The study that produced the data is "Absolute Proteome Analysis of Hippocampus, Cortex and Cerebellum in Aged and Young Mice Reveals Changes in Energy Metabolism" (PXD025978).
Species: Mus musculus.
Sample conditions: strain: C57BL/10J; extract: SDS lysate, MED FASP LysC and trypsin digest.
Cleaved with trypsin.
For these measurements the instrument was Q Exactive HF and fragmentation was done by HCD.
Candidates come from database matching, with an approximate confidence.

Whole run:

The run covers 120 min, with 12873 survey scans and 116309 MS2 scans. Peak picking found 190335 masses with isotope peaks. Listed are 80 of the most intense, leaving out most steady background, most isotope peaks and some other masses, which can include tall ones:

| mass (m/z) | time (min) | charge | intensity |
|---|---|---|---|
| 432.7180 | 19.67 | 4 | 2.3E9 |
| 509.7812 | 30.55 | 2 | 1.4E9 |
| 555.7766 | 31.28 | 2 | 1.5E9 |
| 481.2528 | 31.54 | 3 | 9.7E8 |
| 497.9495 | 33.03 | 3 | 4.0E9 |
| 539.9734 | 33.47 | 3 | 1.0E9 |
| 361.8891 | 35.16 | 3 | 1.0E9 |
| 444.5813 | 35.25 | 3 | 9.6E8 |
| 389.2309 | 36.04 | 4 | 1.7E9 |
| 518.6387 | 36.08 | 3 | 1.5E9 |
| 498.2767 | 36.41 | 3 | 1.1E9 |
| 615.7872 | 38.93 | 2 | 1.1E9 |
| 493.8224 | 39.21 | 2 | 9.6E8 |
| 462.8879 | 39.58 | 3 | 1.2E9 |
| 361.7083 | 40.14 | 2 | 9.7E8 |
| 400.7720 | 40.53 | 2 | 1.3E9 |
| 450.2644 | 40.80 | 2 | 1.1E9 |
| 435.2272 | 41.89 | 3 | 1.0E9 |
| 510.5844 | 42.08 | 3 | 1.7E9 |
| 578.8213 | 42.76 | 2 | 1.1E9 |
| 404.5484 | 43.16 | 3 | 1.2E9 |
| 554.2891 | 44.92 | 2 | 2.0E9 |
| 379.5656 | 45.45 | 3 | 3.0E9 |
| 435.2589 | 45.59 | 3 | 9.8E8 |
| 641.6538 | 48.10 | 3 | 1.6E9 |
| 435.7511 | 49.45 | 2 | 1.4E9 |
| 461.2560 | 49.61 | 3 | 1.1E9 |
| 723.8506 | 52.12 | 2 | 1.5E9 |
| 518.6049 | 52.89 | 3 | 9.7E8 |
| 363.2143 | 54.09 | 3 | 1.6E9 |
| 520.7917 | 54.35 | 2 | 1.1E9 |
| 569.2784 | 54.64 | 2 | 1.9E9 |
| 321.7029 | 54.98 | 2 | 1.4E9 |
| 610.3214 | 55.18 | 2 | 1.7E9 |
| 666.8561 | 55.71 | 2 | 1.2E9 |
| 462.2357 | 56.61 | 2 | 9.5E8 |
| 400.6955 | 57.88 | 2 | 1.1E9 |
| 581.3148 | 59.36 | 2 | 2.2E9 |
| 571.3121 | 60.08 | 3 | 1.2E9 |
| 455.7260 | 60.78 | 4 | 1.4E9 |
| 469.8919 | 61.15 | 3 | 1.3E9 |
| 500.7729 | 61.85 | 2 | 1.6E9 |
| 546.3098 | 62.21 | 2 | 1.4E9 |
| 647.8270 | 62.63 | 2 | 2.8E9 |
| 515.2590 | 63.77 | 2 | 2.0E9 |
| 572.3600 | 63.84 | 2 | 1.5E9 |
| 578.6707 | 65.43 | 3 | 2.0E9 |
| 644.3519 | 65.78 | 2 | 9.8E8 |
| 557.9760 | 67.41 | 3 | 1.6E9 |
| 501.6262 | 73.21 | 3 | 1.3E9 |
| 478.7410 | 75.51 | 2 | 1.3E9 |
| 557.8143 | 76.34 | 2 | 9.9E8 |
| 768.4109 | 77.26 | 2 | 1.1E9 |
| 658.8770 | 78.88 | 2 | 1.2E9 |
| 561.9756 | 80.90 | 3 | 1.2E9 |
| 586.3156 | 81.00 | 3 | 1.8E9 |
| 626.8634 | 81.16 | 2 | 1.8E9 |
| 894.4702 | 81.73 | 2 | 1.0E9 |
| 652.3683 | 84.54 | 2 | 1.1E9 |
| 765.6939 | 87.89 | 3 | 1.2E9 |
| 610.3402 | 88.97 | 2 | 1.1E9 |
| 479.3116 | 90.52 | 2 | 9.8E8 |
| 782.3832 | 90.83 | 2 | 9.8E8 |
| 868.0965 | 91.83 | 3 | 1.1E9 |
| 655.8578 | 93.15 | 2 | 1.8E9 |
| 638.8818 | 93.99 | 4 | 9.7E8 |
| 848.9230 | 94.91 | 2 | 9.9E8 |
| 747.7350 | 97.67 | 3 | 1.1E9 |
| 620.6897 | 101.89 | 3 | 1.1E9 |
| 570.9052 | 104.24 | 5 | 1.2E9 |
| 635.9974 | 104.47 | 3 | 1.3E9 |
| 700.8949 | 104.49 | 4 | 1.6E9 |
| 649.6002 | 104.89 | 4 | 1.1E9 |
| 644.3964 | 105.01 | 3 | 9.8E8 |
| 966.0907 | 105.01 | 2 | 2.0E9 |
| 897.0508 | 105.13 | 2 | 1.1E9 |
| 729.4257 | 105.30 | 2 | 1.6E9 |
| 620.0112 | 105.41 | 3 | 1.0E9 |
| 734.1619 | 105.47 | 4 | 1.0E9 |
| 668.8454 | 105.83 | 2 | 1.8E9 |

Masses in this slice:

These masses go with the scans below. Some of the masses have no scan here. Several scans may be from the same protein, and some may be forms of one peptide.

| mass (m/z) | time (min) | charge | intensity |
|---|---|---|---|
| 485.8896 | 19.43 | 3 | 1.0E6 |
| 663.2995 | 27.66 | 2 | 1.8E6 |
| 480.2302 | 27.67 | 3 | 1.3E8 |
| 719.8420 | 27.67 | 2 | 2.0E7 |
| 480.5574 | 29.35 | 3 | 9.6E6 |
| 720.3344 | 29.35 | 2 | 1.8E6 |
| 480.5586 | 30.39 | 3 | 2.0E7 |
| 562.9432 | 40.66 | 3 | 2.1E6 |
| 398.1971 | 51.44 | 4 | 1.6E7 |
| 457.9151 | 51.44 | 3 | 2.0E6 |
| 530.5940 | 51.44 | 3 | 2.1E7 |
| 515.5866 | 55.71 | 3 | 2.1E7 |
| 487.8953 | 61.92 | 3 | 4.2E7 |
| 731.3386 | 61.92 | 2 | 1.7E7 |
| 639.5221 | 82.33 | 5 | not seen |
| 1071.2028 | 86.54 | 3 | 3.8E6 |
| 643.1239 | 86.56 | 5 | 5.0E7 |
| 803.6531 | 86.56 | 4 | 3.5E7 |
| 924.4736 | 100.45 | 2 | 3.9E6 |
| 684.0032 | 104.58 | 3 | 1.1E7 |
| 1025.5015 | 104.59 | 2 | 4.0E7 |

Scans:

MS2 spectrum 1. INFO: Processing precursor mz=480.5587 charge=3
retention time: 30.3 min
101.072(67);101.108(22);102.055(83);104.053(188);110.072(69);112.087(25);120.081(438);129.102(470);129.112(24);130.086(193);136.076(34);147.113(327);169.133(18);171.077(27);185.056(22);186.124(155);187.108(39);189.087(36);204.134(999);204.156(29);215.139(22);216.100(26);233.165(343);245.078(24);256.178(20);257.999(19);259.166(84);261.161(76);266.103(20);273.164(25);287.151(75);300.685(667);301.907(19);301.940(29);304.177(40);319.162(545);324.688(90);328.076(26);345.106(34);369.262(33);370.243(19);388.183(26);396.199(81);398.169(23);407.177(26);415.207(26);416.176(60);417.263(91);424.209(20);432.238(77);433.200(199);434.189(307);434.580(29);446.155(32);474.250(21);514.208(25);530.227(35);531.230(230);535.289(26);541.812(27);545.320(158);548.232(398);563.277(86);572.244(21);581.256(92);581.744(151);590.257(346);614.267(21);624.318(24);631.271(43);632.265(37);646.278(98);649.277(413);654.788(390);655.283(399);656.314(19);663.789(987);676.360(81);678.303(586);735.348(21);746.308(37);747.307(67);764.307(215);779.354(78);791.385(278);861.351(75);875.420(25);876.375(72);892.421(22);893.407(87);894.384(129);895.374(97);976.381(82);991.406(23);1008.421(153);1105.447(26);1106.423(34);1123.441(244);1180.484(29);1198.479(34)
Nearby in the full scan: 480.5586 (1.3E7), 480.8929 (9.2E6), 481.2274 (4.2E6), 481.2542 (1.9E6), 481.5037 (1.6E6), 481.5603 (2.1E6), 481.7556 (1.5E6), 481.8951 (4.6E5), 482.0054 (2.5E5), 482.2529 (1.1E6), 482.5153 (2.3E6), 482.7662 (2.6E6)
Match: IFRQMDTNN[+0.9840]DGK
Certainty: tentative, 55%
Alternative assignments: IFRQMDTN[+0.9840]NDGK (tentative, 45%)
From: Hippocalcin-like protein 1 (Hpcal1, P62748) (or a close relative)
Explained peaks, taking the likeliest candidate: 147.113 (y1), 204.134 (y2), 319.162 (y3), 434.189 (y4), 548.232 (y5), 649.277 (y6), 764.307 (y7), 590.257 (y10^2), 663.789 (y11^2), 261.161 (b2), 417.263 (b3), 545.320 (b4), 273.164 (b4^2), 676.360 (b5), 791.385 (b6), 396.199 (b6^2), 129.102 (y1-H2O), 130.086 (y1-NH3), 186.124 (y2-H2O), 187.108 (y2-NH3), 416.176 (y4-H2O), 530.227 (y5-H2O), 266.103 (y5-NH3^2), 631.271 (y6-H2O), 581.256 (y10-H2O^2), 581.744 (y10-NH3^2), 654.788 (y11-H2O^2), 655.283 (y11-NH3^2), 233.165 (a2), 216.100 (int. TN), 304.177 (int. FR), 345.106 (int. NN[+0.9840]D), 432.238 (int. FRQ), 446.155 (int. DTNN[+0.9840]), 563.277 (int. FRQM), 101.072 (Q immonium), 101.108 (K immonium), 104.053 (M immonium), 112.087 (R-NH3 immonium), 120.081 (F immonium), 129.112 (R immonium)

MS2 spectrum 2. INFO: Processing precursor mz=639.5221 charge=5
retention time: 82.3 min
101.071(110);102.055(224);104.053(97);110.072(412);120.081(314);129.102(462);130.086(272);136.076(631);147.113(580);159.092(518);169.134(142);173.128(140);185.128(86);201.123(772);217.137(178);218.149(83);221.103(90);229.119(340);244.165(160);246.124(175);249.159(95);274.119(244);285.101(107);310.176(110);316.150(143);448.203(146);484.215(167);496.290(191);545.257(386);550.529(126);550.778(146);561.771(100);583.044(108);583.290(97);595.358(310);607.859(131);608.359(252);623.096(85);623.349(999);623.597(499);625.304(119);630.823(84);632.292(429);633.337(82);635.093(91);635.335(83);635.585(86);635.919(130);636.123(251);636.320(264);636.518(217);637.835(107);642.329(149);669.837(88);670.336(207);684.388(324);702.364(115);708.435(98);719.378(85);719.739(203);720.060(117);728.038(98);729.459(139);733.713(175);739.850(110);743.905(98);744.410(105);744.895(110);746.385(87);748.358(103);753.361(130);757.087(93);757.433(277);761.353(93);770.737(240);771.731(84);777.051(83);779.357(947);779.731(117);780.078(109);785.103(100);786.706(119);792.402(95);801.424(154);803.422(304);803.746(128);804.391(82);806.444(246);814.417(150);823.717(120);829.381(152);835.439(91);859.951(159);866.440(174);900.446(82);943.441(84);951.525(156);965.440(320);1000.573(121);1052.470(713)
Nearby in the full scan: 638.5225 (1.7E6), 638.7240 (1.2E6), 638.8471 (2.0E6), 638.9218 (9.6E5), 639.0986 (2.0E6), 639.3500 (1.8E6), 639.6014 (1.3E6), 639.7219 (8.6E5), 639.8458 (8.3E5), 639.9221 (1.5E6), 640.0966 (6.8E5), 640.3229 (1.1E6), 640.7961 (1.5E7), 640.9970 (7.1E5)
Match: LRPEVLQDLREHT[-18.0106]EFTDHELQEWYK
Certainty: doubtful, 30%
Alternative assignments: LRPEVLQDLREHTEFTD[-18.0106]HELQEWYK (doubtful, 20%); LRPEVLQDLREHTE[-18.0106]FTDHELQEWYK (doubtful, 15%); LRPEVLQDLREHTEFT[-18.0106]DHELQEWYK (doubtful, 10%); something else (doubtful, 25%)
From: Hippocalcin-like protein 1 (Hpcal1, P62748), if the peptide is right
Explained peaks, taking the likeliest candidate: 147.113 (y1), 310.176 (y2), 625.304 (y4), 753.361 (y5), 866.440 (y6), 748.358 (y11^2), 786.706 (y18^3), 829.381 (y19^3), 496.290 (b4), 595.358 (b5), 708.435 (b6), 951.525 (b8), 743.905 (b12^2), 733.713 (b18^3), 814.417 (b20^3), 129.102 (y1-H2O), 130.086 (y1-NH3), 635.919 (prec-H2O^5), 636.123 (prec-NH3^5), 101.071 (Q immonium), 102.055 (E immonium), 110.072 (H immonium), 120.081 (F immonium), 136.076 (Y immonium), 159.092 (W immonium), 636.320 (prec-NH3^5 isotope), 636.518 (prec-NH3^5 2nd isotope), 744.410 (b12^2 isotope)

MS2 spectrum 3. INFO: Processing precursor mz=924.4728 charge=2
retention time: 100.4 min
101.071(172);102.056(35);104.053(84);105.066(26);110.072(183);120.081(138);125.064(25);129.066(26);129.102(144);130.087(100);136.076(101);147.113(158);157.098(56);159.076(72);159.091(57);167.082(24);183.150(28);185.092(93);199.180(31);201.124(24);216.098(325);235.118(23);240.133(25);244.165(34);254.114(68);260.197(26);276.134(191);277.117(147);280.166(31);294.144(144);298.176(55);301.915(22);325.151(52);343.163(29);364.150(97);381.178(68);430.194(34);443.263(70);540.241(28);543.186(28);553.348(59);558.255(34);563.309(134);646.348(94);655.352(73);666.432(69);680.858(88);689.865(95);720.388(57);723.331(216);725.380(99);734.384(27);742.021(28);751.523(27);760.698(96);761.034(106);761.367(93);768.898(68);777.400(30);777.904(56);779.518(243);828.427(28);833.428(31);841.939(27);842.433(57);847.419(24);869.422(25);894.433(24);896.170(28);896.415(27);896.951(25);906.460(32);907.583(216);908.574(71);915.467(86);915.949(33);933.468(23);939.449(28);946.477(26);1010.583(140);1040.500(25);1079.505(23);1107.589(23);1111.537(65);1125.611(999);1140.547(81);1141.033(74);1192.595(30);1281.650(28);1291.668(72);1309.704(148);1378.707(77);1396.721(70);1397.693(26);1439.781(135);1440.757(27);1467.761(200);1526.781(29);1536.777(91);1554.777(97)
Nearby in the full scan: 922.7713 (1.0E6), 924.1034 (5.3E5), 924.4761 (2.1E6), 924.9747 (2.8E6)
Match: PSIVRLLQCDPSSASQF
Certainty: confident, 99%
From: Hippocalcin-like protein 1 (Hpcal1, P62748) (or a close relative)
Explained peaks: 294.144 (y2), 381.178 (y3), 723.331 (y7), 185.092 (b2), 298.176 (b3), 553.348 (b5), 666.432 (b6), 779.518 (b7), 907.583 (b8), 1010.583 (b9), 1125.611 (b10), 563.309 (b10^2), 1309.704 (b12), 655.352 (b12^2), 1396.721 (b13), 1467.761 (b14), 734.384 (b14^2), 1554.777 (b15), 777.904 (b15^2), 841.939 (b16^2), 276.134 (y2-H2O), 277.117 (y2-NH3), 364.150 (y3-NH3), 167.082 (b2-H2O), 280.166 (b3-H2O), 1107.589 (b10-H2O), 1291.668 (b12-H2O), 646.348 (b12-H2O^2), 1378.707 (b13-H2O), 689.865 (b13-H2O^2), 725.380 (b14-H2O^2), 1536.777 (b15-H2O), 768.898 (b15-H2O^2), 833.428 (b16-NH3^2), 157.098 (a2), 751.523 (a7), 915.467 (prec-H2O^2), 915.949 (prec-NH3^2), 159.076 (int. SA), 201.124 (int. SI), 216.098 (int. SQ), 343.163 (int. PSSA), 430.194 (int. PSSAS), 558.255 (int. PSSASQ), 101.071 (Q immonium), 120.081 (F immonium)

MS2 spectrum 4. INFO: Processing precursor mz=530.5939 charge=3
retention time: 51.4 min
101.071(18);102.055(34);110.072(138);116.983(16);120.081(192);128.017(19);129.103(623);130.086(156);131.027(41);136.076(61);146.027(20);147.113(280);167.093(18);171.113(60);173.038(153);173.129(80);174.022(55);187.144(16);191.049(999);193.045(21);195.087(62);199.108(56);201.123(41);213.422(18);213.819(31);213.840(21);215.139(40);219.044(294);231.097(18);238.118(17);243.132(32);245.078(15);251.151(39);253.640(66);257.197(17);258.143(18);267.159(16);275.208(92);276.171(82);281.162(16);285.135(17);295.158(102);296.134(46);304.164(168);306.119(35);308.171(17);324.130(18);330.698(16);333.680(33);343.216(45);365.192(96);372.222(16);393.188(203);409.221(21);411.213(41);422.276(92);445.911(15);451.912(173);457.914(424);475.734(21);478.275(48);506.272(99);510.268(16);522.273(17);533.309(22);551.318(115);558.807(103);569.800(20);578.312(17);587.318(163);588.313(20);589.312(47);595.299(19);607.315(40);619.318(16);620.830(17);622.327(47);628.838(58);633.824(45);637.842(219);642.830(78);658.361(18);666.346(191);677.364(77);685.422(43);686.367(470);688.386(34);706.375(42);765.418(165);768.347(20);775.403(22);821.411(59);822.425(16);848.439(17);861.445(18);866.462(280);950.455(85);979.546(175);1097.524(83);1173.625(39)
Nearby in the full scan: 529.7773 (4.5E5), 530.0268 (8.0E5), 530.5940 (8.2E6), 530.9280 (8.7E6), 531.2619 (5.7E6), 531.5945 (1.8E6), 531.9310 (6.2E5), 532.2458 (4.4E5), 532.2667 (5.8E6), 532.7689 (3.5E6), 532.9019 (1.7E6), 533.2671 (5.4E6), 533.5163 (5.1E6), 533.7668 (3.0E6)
Match: DCPTGHLTVDEFKK
Certainty: confident, 99%
From: Hippocalcin-like protein 1 (Hpcal1, P62748)
Explained peaks: 147.113 (y1), 275.208 (y2), 422.276 (y3), 551.318 (y4), 666.346 (y5), 333.680 (y5^2), 765.418 (y6), 866.462 (y7), 979.546 (y8), 558.807 (y9^2), 1173.625 (y10), 587.318 (y10^2), 637.842 (y11^2), 686.367 (y12^2), 457.914 (y12^3), 219.044 (b2), 306.119 (b6^2), 129.103 (y1-H2O), 130.086 (y1-NH3), 257.197 (y2-H2O), 533.309 (y4-H2O), 267.159 (y4-H2O^2), 578.312 (y10-H2O^2), 628.838 (y11-H2O^2), 677.364 (y12-H2O^2), 191.049 (a2), 167.093 (int. GH-CO), 171.113 (int. PT-CO), 173.129 (int. TV-CO), 187.144 (int. LT-CO), 195.087 (int. GH), 199.108 (int. PT), 201.123 (int. TV), 215.139 (int. LT), 245.078 (int. DE), 251.151 (int. HL), 276.171 (int. FK), 296.134 (int. TGH), 308.171 (int. GHL), 393.188 (int. PTGH), 409.221 (int. TGHL), 506.272 (int. PTGHL), 102.055 (E immonium), 110.072 (H immonium), 120.081 (F immonium)

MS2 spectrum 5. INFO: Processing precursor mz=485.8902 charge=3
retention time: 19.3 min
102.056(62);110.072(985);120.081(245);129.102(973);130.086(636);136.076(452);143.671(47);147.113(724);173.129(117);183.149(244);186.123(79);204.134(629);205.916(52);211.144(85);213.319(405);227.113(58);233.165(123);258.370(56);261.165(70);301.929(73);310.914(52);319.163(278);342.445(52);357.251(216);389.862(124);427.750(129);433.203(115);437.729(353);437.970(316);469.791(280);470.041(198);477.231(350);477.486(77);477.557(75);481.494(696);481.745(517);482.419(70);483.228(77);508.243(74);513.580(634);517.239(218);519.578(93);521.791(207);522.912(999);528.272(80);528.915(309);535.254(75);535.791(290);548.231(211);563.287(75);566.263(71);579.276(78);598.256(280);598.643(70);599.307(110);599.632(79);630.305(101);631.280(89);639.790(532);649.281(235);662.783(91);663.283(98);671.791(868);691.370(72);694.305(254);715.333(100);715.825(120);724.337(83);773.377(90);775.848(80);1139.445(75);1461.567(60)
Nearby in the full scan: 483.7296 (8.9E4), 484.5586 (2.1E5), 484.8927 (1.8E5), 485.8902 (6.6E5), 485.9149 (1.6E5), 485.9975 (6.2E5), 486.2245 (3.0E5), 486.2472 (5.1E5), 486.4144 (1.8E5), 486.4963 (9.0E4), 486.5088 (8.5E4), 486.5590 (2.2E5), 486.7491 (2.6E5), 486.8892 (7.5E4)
Match: IFRQM[+15.9949]DTN[+0.9840]NDGK
Certainty: fairly confident, 85%
Alternative assignments: IFRQM[+15.9949]DTNN[+0.9840]DGK (doubtful, 10%)
From: Hippocalcin-like protein 1 (Hpcal1, P62748) (or a close relative)
Explained peaks, taking the likeliest candidate: 147.113 (y1), 204.134 (y2), 319.163 (y3), 433.203 (y4), 548.231 (y5), 649.281 (y6), 598.256 (y10^2), 671.791 (y11^2), 261.165 (b2), 129.102 (y1-H2O), 130.086 (y1-NH3), 186.123 (y2-H2O), 639.790 (y11-CH4SO^2), 662.783 (y11-H2O^2), 663.283 (y11-NH3^2), 233.165 (a2), 579.276 (int. FRQM[+15.9949]), 120.081 (F immonium)

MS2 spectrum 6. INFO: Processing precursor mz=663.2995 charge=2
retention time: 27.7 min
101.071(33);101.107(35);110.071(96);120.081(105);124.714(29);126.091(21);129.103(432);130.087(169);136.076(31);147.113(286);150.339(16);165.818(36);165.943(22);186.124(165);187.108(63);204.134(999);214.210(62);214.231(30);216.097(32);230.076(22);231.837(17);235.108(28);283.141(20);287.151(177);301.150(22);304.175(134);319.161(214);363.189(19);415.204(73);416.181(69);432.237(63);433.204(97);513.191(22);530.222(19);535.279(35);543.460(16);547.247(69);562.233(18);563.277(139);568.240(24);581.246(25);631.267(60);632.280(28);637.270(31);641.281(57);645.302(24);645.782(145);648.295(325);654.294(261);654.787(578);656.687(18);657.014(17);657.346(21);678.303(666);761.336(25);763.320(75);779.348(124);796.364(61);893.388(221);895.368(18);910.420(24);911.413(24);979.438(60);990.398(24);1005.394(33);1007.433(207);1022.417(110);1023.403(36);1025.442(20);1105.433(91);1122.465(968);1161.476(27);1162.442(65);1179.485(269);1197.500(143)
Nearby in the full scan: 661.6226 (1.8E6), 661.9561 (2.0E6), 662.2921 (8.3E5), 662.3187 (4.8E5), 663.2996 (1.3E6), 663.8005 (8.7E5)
Relative to scan 5, the neutral mass is about 130.06 Da lighter. The peaks in common include that scan's y1, y2, y3 and y4.
Match: FRQMDTNNDGK
Certainty: confident, 99%
From: Hippocalcin-like protein 1 (Hpcal1, P62748) (or a close relative)
Explained peaks: 147.113 (y1), 204.134 (y2), 319.161 (y3), 433.204 (y4), 547.247 (y5), 648.295 (y6), 763.320 (y7), 1022.417 (y9), 304.175 (b2), 432.237 (b3), 563.277 (b4), 678.303 (b5), 779.348 (b6), 893.388 (b7), 1007.433 (b8), 1122.465 (b9), 1179.485 (b10), 129.103 (y1-H2O), 130.087 (y1-NH3), 186.124 (y2-H2O), 187.108 (y2-NH3), 301.150 (y3-H2O), 416.181 (y4-NH3), 530.222 (y5-NH3), 631.267 (y6-NH3), 1005.394 (y9-NH3), 287.151 (b2-NH3), 415.204 (b3-NH3), 761.336 (b6-H2O), 1105.433 (b9-NH3), 1161.476 (b10-H2O), 581.246 (b10-H2O^2), 535.279 (a4), 979.438 (a8), 654.294 (prec-H2O^2), 654.787 (prec-NH3^2), 216.097 (int. TN), 230.076 (int. ND), 101.071 (Q immonium), 101.107 (K immonium), 120.081 (F immonium)

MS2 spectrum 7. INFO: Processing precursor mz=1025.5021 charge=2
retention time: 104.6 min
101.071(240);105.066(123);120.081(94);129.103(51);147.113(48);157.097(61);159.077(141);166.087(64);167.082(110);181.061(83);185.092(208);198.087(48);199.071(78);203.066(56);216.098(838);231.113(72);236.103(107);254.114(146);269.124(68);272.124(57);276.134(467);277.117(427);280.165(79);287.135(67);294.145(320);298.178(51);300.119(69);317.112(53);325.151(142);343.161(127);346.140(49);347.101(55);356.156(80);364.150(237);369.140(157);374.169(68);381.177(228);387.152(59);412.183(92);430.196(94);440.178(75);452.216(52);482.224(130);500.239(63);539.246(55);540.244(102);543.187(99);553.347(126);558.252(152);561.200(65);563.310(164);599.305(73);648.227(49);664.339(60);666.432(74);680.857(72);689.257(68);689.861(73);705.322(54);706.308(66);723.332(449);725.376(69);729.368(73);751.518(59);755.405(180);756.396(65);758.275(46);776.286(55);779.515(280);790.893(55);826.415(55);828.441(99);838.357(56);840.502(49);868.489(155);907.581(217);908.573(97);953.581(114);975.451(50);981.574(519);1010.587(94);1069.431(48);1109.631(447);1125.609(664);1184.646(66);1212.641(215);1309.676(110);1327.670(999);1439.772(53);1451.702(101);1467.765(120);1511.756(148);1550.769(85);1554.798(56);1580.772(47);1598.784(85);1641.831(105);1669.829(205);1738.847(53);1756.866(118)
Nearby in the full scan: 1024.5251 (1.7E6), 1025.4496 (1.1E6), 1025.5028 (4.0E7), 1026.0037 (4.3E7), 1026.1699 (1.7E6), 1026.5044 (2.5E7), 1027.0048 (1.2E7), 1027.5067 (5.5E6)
Relative to scan 3, this peptide measures about 202.06 Da heavier. Recurring here: that scan's y2, y3 and y7. Shifted by that mass: that scan's b2 to 387.152 (b4 here), b3 to 500.239 (b5 here), b5 to 755.405 (b7 here), b6 to 868.489 (b8 here), b7 to 981.574 (b9 here).
Match: SDPSIVRLLQCDPSSASQF
Certainty: confident, 99%
From: Hippocalcin-like protein 1 (Hpcal1, P62748) (or a close relative)
Explained peaks: 166.087 (y1), 294.145 (y2), 381.177 (y3), 452.216 (y4), 539.246 (y5), 723.332 (y7), 838.357 (y8), 1069.431 (y10), 1451.702 (y13), 1550.769 (y14), 203.066 (b2), 300.119 (b3), 387.152 (b4), 500.239 (b5), 599.305 (b6), 755.405 (b7), 868.489 (b8), 981.574 (b9), 1109.631 (b10), 1212.641 (b11), 1327.670 (b12), 664.339 (b12^2), 1511.756 (b14), 1598.784 (b15), 1669.829 (b16), 1756.866 (b17), 276.134 (y2-H2O), 277.117 (y2-NH3), 364.150 (y3-NH3), 705.322 (y7-H2O), 706.308 (y7-NH3), 369.140 (b4-H2O), 482.224 (b5-H2O), 1580.772 (b15-H2O), 790.893 (b15-H2O^2), 826.415 (b16-H2O^2), 1738.847 (b17-H2O), 272.124 (a3), 953.581 (a9), 1184.646 (a11), 1641.831 (a16), 157.097 (int. PS-CO), 159.077 (int. SA), 167.082 (int. PS-H2O), 185.092 (int. PS), 198.087 (int. SQ-H2O), 216.098 (int. SQ), 269.124 (int. ASQ-H2O), 280.165 (int. PSI-H2O), 287.135 (int. ASQ), 298.178 (int. PSI), 343.161 (int. PSSA), 347.101 (int. QCD), 374.169 (int. SASQ), 430.196 (int. PSSAS), 553.347 (int. PSIVR), 558.252 (int. PSSASQ), 666.432 (int. PSIVRL), 101.071 (Q immonium), 120.081 (F immonium)

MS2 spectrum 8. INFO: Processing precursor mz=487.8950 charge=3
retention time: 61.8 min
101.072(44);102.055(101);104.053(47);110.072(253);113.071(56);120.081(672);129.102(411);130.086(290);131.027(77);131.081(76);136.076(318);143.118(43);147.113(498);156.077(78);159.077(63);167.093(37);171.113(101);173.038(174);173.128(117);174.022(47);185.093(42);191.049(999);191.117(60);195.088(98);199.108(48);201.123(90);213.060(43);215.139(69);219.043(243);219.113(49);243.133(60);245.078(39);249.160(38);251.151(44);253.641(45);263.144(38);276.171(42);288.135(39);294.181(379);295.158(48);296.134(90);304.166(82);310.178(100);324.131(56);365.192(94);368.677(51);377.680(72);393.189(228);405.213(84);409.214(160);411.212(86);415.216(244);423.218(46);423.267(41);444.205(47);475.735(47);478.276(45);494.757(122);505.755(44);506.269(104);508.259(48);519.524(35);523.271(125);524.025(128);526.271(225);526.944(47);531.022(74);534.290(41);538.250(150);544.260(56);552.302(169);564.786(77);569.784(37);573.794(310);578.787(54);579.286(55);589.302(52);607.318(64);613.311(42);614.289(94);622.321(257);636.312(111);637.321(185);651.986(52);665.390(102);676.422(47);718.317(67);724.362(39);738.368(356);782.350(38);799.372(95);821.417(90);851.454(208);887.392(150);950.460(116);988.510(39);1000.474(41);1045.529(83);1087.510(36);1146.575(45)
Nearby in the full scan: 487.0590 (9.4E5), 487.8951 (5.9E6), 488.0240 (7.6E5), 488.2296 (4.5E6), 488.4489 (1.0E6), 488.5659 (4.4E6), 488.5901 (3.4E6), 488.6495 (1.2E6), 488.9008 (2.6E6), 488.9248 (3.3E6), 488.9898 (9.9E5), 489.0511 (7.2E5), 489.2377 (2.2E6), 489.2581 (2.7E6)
Compared with scan 4, this peptide measures about 128.10 Da lighter. The peaks in common include scan 4's b2 and y1. Moved by the same mass: that scan's y3 to 294.181 (y2 here), y5 to 538.250 (y4 here), y6 to 637.321 (y5 here), y7 to 738.368 (y6 here), y8 to 851.454 (y7 here).
Match: DCPTGHLTVDEFK
Certainty: confident, 99%
From: Hippocalcin-like protein 1 (Hpcal1, P62748)
Explained peaks: 147.113 (y1), 294.181 (y2), 538.250 (y4), 637.321 (y5), 738.368 (y6), 851.454 (y7), 988.510 (y8), 494.757 (y8^2), 1045.529 (y9), 523.271 (y9^2), 1146.575 (y10), 573.794 (y10^2), 622.321 (y11^2), 415.216 (y11^3), 219.043 (b2), 129.102 (y1-H2O), 130.086 (y1-NH3), 276.171 (y2-H2O), 405.213 (y3-H2O), 564.786 (y10-H2O^2), 613.311 (y11-H2O^2), 191.049 (a2), 131.081 (int. TG-CO), 159.077 (int. TG), 167.093 (int. GH-CO), 171.113 (int. PT-CO), 173.128 (int. TV-CO), 195.088 (int. GH), 199.108 (int. PT), 201.123 (int. TV), 215.139 (int. LT), 245.078 (int. DE), 251.151 (int. HL), 296.134 (int. TGH), 393.189 (int. PTGH), 506.269 (int. PTGHL), 607.318 (int. PTGHLT), 102.055 (E immonium), 110.072 (H immonium), 120.081 (F immonium)

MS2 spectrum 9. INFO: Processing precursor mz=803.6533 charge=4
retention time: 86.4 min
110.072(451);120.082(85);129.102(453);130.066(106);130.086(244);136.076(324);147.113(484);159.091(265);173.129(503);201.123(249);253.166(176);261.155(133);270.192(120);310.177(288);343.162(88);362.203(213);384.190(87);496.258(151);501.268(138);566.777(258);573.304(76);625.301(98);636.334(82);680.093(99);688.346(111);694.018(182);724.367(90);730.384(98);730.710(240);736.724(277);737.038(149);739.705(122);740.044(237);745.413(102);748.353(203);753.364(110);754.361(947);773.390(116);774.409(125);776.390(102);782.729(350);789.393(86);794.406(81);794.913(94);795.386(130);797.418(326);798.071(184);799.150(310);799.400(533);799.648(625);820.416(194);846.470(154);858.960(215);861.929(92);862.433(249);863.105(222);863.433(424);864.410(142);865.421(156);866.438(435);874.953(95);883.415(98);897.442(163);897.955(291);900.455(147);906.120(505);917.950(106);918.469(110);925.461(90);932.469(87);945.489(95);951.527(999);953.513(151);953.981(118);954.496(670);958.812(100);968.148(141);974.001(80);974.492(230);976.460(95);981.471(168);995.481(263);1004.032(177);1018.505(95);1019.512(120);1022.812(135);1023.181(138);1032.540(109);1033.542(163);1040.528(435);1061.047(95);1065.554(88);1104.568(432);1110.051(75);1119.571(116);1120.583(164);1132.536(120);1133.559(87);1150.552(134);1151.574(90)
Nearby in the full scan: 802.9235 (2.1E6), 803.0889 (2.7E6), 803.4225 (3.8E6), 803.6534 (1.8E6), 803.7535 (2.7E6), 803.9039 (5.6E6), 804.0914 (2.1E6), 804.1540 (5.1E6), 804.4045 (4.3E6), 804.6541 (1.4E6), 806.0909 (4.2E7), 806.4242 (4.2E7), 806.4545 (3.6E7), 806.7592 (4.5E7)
Match: LRPEVLQDLREHTEFTDHELQEWYK
Certainty: fairly confident, 90%
From: Hippocalcin-like protein 1 (Hpcal1, P62748)
Explained peaks: 147.113 (y1), 310.177 (y2), 496.258 (y3), 625.301 (y4), 753.364 (y5), 866.438 (y6), 995.481 (y7), 1132.536 (y8), 566.777 (y8^2), 748.353 (y11^2), 754.361 (y17^3), 981.471 (y23^3), 270.192 (b2), 951.527 (b8), 858.960 (b14^2), 1040.528 (b17^2), 694.018 (b17^3), 739.705 (b18^3), 782.729 (b19^3), 820.416 (b20^3), 863.105 (b21^3), 906.120 (b22^3), 968.148 (b23^3), 129.102 (y1-H2O), 130.086 (y1-NH3), 253.166 (b2-NH3), 974.001 (b16-H2O^2), 974.492 (b16-NH3^2), 799.150 (prec-H2O^4), 799.400 (prec-NH3^4), 110.072 (H immonium), 120.082 (F immonium), 136.076 (Y immonium), 159.091 (W immonium), 740.044 (b18^3 isotope), 799.648 (prec-NH3^4 isotope), 863.433 (b21^3 isotope)

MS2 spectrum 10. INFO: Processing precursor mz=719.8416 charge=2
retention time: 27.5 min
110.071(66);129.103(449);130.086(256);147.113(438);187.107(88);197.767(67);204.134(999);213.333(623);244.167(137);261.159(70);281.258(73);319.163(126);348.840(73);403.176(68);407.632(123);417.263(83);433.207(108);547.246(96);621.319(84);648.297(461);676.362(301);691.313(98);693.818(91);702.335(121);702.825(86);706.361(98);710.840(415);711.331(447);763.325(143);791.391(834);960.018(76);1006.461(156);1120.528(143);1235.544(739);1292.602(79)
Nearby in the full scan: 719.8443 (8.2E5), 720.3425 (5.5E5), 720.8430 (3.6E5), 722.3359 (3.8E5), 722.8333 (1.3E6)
Relative to scan 6, this peptide measures about 113.08 Da heavier. The two peak together, so the shorter may have broken off the longer in the ion source. Recurring here: scan 6's y1, y2, y3, y4, y5, y6 and y7. Shifted by that mass: that scan's b2 to 417.263 (b3 here), b4 to 676.362 (b5 here), b5 to 791.391 (b6 here), b7 to 1006.461 (b8 here), b8 to 1120.528 (b9 here).
Match: IFRQMDTNNDGK
Certainty: confident, 99%
From: Hippocalcin-like protein 1 (Hpcal1, P62748) (or a close relative)
Explained peaks: 147.113 (y1), 204.134 (y2), 319.163 (y3), 433.207 (y4), 547.246 (y5), 648.297 (y6), 763.325 (y7), 261.159 (b2), 417.263 (b3), 676.362 (b5), 791.391 (b6), 1006.461 (b8), 1120.528 (b9), 1235.544 (b10), 129.103 (y1-H2O), 130.086 (y1-NH3), 187.107 (y2-NH3), 710.840 (prec-H2O^2), 711.331 (prec-NH3^2)

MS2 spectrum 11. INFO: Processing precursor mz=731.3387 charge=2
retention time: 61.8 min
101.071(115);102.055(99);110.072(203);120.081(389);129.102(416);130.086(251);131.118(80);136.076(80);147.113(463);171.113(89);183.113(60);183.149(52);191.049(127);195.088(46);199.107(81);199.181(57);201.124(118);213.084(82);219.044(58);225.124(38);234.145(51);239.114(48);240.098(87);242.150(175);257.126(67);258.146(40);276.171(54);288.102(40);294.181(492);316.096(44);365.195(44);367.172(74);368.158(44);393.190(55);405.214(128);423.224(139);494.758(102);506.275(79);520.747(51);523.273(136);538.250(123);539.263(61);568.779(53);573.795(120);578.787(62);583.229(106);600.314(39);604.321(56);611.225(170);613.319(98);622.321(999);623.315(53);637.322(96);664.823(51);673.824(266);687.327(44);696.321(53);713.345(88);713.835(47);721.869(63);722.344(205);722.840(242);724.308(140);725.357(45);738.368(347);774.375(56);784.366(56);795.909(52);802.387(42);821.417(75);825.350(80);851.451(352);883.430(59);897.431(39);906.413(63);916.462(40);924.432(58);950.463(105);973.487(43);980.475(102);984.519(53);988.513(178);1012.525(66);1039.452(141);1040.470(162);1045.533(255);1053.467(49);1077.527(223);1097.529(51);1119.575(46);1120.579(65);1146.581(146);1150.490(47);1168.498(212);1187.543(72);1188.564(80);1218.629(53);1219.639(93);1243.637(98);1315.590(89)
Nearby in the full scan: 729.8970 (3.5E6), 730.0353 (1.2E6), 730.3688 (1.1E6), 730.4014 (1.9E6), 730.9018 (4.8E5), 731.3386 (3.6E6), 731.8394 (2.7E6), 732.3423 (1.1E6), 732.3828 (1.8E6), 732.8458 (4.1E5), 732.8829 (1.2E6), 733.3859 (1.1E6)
The same neutral mass as scan 8, at another charge and at about the same time. Shared peaks include that scan's y7, y8, y8^2, y9, y9^2, y10, y10^2 and y11^2.
Match: DCPTGHLTVDEFK
Certainty: confident, 99%
From: Hippocalcin-like protein 1 (Hpcal1, P62748)
Explained peaks: 147.113 (y1), 294.181 (y2), 423.224 (y3), 538.250 (y4), 637.322 (y5), 738.368 (y6), 851.451 (y7), 988.513 (y8), 494.758 (y8^2), 1045.533 (y9), 523.273 (y9^2), 1146.581 (y10), 573.795 (y10^2), 1243.637 (y11), 622.321 (y11^2), 673.824 (y12^2), 219.044 (b2), 316.096 (b3), 611.225 (b6), 724.308 (b7), 825.350 (b8), 924.432 (b9), 1039.452 (b10), 1168.498 (b11), 129.102 (y1-H2O), 130.086 (y1-NH3), 276.171 (y2-H2O), 405.214 (y3-H2O), 613.319 (y11-H2O^2), 664.823 (y12-H2O^2), 906.413 (b9-H2O), 1150.490 (b11-H2O), 191.049 (a2), 288.102 (a3), 583.229 (a6), 171.113 (int. PT-CO), 183.113 (int. TV-H2O), 195.088 (int. GH), 199.107 (int. PT), 201.124 (int. TV), 393.190 (int. PTGH), 506.275 (int. PTGHL), 102.055 (E immonium), 110.072 (H immonium), 120.081 (F immonium)

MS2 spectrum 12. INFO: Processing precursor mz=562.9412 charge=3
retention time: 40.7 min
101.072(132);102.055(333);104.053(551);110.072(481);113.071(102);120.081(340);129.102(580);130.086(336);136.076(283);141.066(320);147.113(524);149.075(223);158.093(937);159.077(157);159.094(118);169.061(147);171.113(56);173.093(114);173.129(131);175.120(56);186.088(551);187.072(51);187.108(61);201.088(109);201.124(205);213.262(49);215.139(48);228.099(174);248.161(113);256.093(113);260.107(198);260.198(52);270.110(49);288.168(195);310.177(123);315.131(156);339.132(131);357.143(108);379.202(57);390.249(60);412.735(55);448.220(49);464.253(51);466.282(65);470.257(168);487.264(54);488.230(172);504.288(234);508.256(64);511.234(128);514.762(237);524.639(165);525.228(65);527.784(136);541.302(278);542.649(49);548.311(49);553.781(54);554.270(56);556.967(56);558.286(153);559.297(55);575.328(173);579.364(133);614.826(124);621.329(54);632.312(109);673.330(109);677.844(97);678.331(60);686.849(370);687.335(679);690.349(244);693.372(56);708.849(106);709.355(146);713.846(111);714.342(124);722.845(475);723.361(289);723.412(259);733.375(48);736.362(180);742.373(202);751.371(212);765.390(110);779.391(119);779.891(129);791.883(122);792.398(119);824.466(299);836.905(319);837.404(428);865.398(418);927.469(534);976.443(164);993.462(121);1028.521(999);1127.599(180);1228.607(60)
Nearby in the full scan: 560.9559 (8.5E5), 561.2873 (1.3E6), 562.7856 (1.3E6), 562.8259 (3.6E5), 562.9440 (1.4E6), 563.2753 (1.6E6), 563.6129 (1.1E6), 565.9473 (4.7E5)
Match: NAEGSTVTCTGSIRYK
Certainty: confident, 99%
From: Phospholipid phosphatase-related protein type 4 (Plppr4, Q7TME0)
Explained peaks: 147.113 (y1), 310.177 (y2), 466.282 (y3), 579.364 (y4), 723.412 (y6), 824.466 (y7), 412.735 (y7^2), 927.469 (y8), 1028.521 (y9), 514.762 (y9^2), 1127.599 (y10), 614.826 (y11^2), 686.849 (y13^2), 751.371 (y14^2), 186.088 (b2), 315.131 (b3), 129.102 (y1-H2O), 130.086 (y1-NH3), 677.844 (y13-H2O^2), 678.331 (y13-NH3^2), 742.373 (y14-H2O^2), 169.061 (b2-NH3), 158.093 (a2), 102.055 (E immonium), 136.076 (Y immonium), 159.094 (a2 isotope)
Further peaks fit a co-eluting peptide: MQEDIEMTK, charge 2, m/z 562.76; its peaks: 248.161 (y2), 260.107 (b2), 379.202 (y3), 621.329 (y5), 865.398 (y7), 993.462 (y8)

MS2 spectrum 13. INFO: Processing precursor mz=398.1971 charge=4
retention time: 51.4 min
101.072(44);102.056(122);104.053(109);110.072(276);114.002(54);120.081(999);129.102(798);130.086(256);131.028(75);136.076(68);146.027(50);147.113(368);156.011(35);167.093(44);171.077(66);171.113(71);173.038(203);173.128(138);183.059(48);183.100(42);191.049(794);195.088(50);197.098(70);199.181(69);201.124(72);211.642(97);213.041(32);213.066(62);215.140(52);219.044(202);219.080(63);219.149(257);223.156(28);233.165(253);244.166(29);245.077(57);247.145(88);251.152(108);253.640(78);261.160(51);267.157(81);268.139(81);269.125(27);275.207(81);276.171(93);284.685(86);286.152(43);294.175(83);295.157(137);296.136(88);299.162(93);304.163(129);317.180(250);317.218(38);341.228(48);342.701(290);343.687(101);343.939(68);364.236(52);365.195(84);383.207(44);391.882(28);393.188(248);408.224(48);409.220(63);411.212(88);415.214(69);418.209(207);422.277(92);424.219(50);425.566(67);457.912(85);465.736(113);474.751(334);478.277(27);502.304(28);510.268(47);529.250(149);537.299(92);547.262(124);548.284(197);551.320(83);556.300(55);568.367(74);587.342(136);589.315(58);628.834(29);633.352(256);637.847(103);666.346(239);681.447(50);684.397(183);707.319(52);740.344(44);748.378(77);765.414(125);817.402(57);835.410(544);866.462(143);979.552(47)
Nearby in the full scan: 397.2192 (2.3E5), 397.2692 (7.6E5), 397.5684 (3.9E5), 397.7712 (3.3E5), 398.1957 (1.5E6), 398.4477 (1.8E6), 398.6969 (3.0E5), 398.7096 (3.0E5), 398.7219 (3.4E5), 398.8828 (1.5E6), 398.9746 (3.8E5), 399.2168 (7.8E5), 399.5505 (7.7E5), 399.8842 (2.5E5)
Same neutral mass as scan 4, in a different charge state and at about the same time. The peaks in common include that scan's y3, y4, y5, y6, y7, y8, y11^2 and y12^3.
Match: DCPTGHLTVDEFKK
Certainty: confident, 99%
From: Hippocalcin-like protein 1 (Hpcal1, P62748)
Explained peaks: 147.113 (y1), 275.207 (y2), 422.277 (y3), 211.642 (y3^2), 551.320 (y4), 666.346 (y5), 765.414 (y6), 383.207 (y6^2), 866.462 (y7), 979.552 (y8), 391.882 (y10^3), 637.847 (y11^2), 425.566 (y11^3), 457.912 (y12^3), 343.687 (y12^4), 219.044 (b2), 129.102 (y1-H2O), 130.086 (y1-NH3), 267.157 (y4-H2O^2), 628.834 (y11-H2O^2), 191.049 (a2), 296.136 (int. TGH), 393.188 (int. PTGH), 409.220 (int. TGHL), 102.056 (E immonium), 110.072 (H immonium), 120.081 (F immonium), 343.939 (y12^4 isotope)

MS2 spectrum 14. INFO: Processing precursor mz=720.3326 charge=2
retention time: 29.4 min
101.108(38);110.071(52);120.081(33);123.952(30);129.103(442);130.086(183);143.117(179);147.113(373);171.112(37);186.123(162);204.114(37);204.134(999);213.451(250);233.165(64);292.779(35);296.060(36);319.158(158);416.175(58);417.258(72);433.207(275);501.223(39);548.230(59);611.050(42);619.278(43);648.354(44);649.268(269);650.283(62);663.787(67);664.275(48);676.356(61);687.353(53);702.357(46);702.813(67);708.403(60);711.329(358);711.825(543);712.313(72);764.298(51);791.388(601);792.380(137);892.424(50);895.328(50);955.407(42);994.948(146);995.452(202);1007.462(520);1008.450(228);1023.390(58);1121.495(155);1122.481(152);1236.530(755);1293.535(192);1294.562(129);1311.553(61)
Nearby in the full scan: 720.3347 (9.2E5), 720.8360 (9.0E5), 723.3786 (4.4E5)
Relative to scan 10, the neutral mass is about 0.98 Da heavier. The peaks in common include that scan's b3, b5, b6, y1, y2, y3 and y4. Moved by the same mass: that scan's b8 to 1007.462, b9 to 1121.495, b10 to 1236.530, y5 to 548.230, y6 to 649.268.
Match: IFRQMDTN[+0.9840]NDGK
Certainty: confident, 98%
From: Hippocalcin-like protein 1 (Hpcal1, P62748) (or a close relative)
Explained peaks: 147.113 (y1), 204.134 (y2), 319.158 (y3), 433.207 (y4), 548.230 (y5), 649.268 (y6), 764.298 (y7), 895.328 (y8), 1023.390 (y9), 663.787 (y11^2), 417.258 (b3), 676.356 (b5), 791.388 (b6), 892.424 (b7), 1007.462 (b8), 1121.495 (b9), 1236.530 (b10), 1293.535 (b11), 129.103 (y1-H2O), 130.086 (y1-NH3), 186.123 (y2-H2O), 416.175 (y4-NH3), 233.165 (a2), 711.329 (prec-H2O^2), 711.825 (prec-NH3^2), 101.108 (K immonium), 120.081 (F immonium)

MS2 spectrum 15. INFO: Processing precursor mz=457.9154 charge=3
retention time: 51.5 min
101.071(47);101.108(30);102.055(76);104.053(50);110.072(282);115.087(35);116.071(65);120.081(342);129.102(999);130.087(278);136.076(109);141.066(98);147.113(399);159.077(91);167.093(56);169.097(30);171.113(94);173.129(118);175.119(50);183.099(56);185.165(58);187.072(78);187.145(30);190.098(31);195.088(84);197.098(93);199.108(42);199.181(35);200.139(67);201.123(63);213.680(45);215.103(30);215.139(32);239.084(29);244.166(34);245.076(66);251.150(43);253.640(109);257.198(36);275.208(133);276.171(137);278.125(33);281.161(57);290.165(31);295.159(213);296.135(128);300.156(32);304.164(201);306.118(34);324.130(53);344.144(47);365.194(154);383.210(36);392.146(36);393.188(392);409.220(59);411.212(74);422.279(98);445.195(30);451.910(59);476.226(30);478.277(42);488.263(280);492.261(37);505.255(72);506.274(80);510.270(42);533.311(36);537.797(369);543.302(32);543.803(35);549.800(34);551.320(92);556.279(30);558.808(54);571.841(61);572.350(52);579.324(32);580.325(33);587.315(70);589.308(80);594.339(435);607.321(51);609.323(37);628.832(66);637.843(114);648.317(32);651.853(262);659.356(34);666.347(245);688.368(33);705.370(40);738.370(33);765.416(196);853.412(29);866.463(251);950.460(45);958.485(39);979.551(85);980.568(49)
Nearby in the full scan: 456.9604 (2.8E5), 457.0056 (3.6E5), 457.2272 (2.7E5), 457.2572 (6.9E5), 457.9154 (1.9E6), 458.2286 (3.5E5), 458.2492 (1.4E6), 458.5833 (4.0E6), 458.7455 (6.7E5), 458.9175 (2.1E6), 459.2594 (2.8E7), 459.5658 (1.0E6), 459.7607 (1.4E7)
Compared with scan 13, this peptide measures about 218.03 Da lighter. The two peak together, so the shorter may have broken off the longer in the ion source. Recurring here: that scan's y3, y4, y5, y6, y6^2, y7, y8 and y11^2.
Match: PTGHLTVDEFKK
Certainty: confident, 99%
From: Hippocalcin-like protein 1 (Hpcal1, P62748)
Explained peaks: 147.113 (y1), 275.208 (y2), 422.279 (y3), 551.320 (y4), 666.347 (y5), 765.416 (y6), 383.210 (y6^2), 866.463 (y7), 979.551 (y8), 558.808 (y9^2), 587.315 (y10^2), 637.843 (y11^2), 199.108 (b2), 393.188 (b4), 197.098 (b4^2), 506.274 (b5), 253.640 (b5^2), 607.321 (b6), 304.164 (b6^2), 411.212 (b8^2), 950.460 (b9), 129.102 (y1-H2O), 130.087 (y1-NH3), 257.198 (y2-H2O), 533.311 (y4-H2O), 549.800 (y9-H2O^2), 628.832 (y11-H2O^2), 488.263 (b5-H2O), 589.308 (b6-H2O), 295.159 (b6-H2O^2), 171.113 (a2), 365.194 (a4), 478.277 (a5), 579.324 (a6), 451.910 (prec-H2O^3), 141.066 (int. TG-H2O), 159.077 (int. TG), 167.093 (int. GH-CO), 173.129 (int. TV-CO), 187.145 (int. LT-CO), 195.088 (int. GH), 201.123 (int. TV), 215.103 (int. VD), 215.139 (int. LT), 245.076 (int. DE), 251.150 (int. HL), 276.171 (int. FK), 278.125 (int. TGH-H2O), 296.135 (int. TGH), 344.144 (int. VDE), 392.146 (int. DEF), 409.220 (int. TGHL), 445.195 (int. TVDE), 101.108 (K immonium), 102.055 (E immonium), 110.072 (H immonium), 120.081 (F immonium)

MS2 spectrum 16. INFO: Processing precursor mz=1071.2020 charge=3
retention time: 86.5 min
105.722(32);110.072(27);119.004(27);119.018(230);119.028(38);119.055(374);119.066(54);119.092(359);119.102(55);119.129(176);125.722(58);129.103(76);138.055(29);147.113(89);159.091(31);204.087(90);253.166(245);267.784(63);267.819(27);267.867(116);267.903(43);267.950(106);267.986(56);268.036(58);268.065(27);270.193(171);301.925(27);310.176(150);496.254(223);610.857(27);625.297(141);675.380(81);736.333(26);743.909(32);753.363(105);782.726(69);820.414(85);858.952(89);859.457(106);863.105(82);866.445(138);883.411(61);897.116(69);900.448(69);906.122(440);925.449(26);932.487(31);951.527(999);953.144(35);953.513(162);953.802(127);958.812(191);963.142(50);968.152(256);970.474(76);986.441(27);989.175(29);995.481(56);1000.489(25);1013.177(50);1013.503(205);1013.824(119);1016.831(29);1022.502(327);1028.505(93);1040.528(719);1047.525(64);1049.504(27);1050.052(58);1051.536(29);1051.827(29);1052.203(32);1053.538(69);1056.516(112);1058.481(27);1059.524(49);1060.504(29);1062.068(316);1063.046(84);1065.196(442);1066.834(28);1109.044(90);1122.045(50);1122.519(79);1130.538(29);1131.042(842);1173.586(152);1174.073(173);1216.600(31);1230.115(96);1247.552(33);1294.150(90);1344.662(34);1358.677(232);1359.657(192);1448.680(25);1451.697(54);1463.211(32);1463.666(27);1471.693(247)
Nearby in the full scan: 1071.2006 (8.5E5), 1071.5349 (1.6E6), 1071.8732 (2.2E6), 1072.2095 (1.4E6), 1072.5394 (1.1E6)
Same neutral mass as scan 9, at another charge and at about the same time. Recurring here: that scan's b17^2, y1, y2, y3, y4, y5, y6 and y7.
Match: LRPEVLQDLREHTEFTDHELQEWYK
Certainty: confident, 99%
From: Hippocalcin-like protein 1 (Hpcal1, P62748)
Explained peaks: 147.113 (y1), 310.176 (y2), 496.254 (y3), 625.297 (y4), 753.363 (y5), 866.445 (y6), 995.481 (y7), 1247.552 (y9), 1131.042 (y17^2), 1471.693 (y23^2), 270.193 (b2), 951.527 (b8), 610.857 (b10^2), 675.380 (b11^2), 743.909 (b12^2), 858.952 (b14^2), 932.487 (b15^2), 1040.528 (b17^2), 1109.044 (b18^2), 1173.586 (b19^2), 1230.115 (b20^2), 1294.150 (b21^2), 1358.677 (b22^2), 1451.697 (b23^2), 129.103 (y1-H2O), 736.333 (y5-NH3), 1122.045 (y17-H2O^2), 1122.519 (y17-NH3^2), 253.166 (b2-NH3), 1065.196 (prec-H2O^3), 110.072 (H immonium), 159.091 (W immonium), 859.457 (b14^2 isotope)

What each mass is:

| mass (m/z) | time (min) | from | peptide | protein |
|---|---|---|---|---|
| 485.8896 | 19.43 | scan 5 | IFRQM[+15.9949]DTN[+0.9840]NDGK (site uncertain) | Hpcal1 (or a close relative) |
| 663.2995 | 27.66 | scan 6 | FRQMDTNNDGK | Hpcal1 (or a close relative) |
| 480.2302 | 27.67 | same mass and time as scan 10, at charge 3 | IFRQMDTNNDGK | Hpcal1 (or a close relative) |
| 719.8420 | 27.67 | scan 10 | IFRQMDTNNDGK | Hpcal1 (or a close relative) |
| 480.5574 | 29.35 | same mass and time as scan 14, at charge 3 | IFRQMDTN[+0.9840]NDGK | Hpcal1 (or a close relative) |
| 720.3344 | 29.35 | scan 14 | IFRQMDTN[+0.9840]NDGK | Hpcal1 (or a close relative) |
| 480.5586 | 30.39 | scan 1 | IFRQMDTNN[+0.9840]DGK (site uncertain) | Hpcal1 (or a close relative) |
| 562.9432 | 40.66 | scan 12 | NAEGSTVTCTGSIRYK | Plppr4 |
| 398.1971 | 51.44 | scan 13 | DCPTGHLTVDEFKK | Hpcal1 |
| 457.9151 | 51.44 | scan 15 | PTGHLTVDEFKK | Hpcal1 |
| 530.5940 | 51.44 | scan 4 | DCPTGHLTVDEFKK | Hpcal1 |
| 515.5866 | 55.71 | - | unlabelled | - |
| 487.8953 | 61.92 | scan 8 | DCPTGHLTVDEFK | Hpcal1 |
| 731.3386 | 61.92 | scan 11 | DCPTGHLTVDEFK | Hpcal1 |
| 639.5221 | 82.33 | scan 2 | LRPEVLQDLREHT[-18.0106]EFTDHELQEWYK (only a guess) | Hpcal1, if the peptide is right |
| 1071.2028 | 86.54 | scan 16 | LRPEVLQDLREHTEFTDHELQEWYK | Hpcal1 |
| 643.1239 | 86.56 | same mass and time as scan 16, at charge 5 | LRPEVLQDLREHTEFTDHELQEWYK | Hpcal1 |
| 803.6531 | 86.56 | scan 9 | LRPEVLQDLREHTEFTDHELQEWYK | Hpcal1 |
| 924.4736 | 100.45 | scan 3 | PSIVRLLQCDPSSASQF | Hpcal1 (or a close relative) |
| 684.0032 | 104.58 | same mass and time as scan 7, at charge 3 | SDPSIVRLLQCDPSSASQF | Hpcal1 (or a close relative) |
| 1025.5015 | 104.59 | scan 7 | SDPSIVRLLQCDPSSASQF | Hpcal1 (or a close relative) |

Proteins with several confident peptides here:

- Scans 1, 3, 4, 5, 6, 7, 8, 9, 10, 11, 13, 14, 15 and 16: 8 peptides of Hippocalcin-like protein 1 (Hpcal1, P62748). These scans cover residues 8-32, 37-50, 152-163 and 175-193 of its 193 residues. 4 of the peptides could also come from a close relative. Scan 2 may belong here too.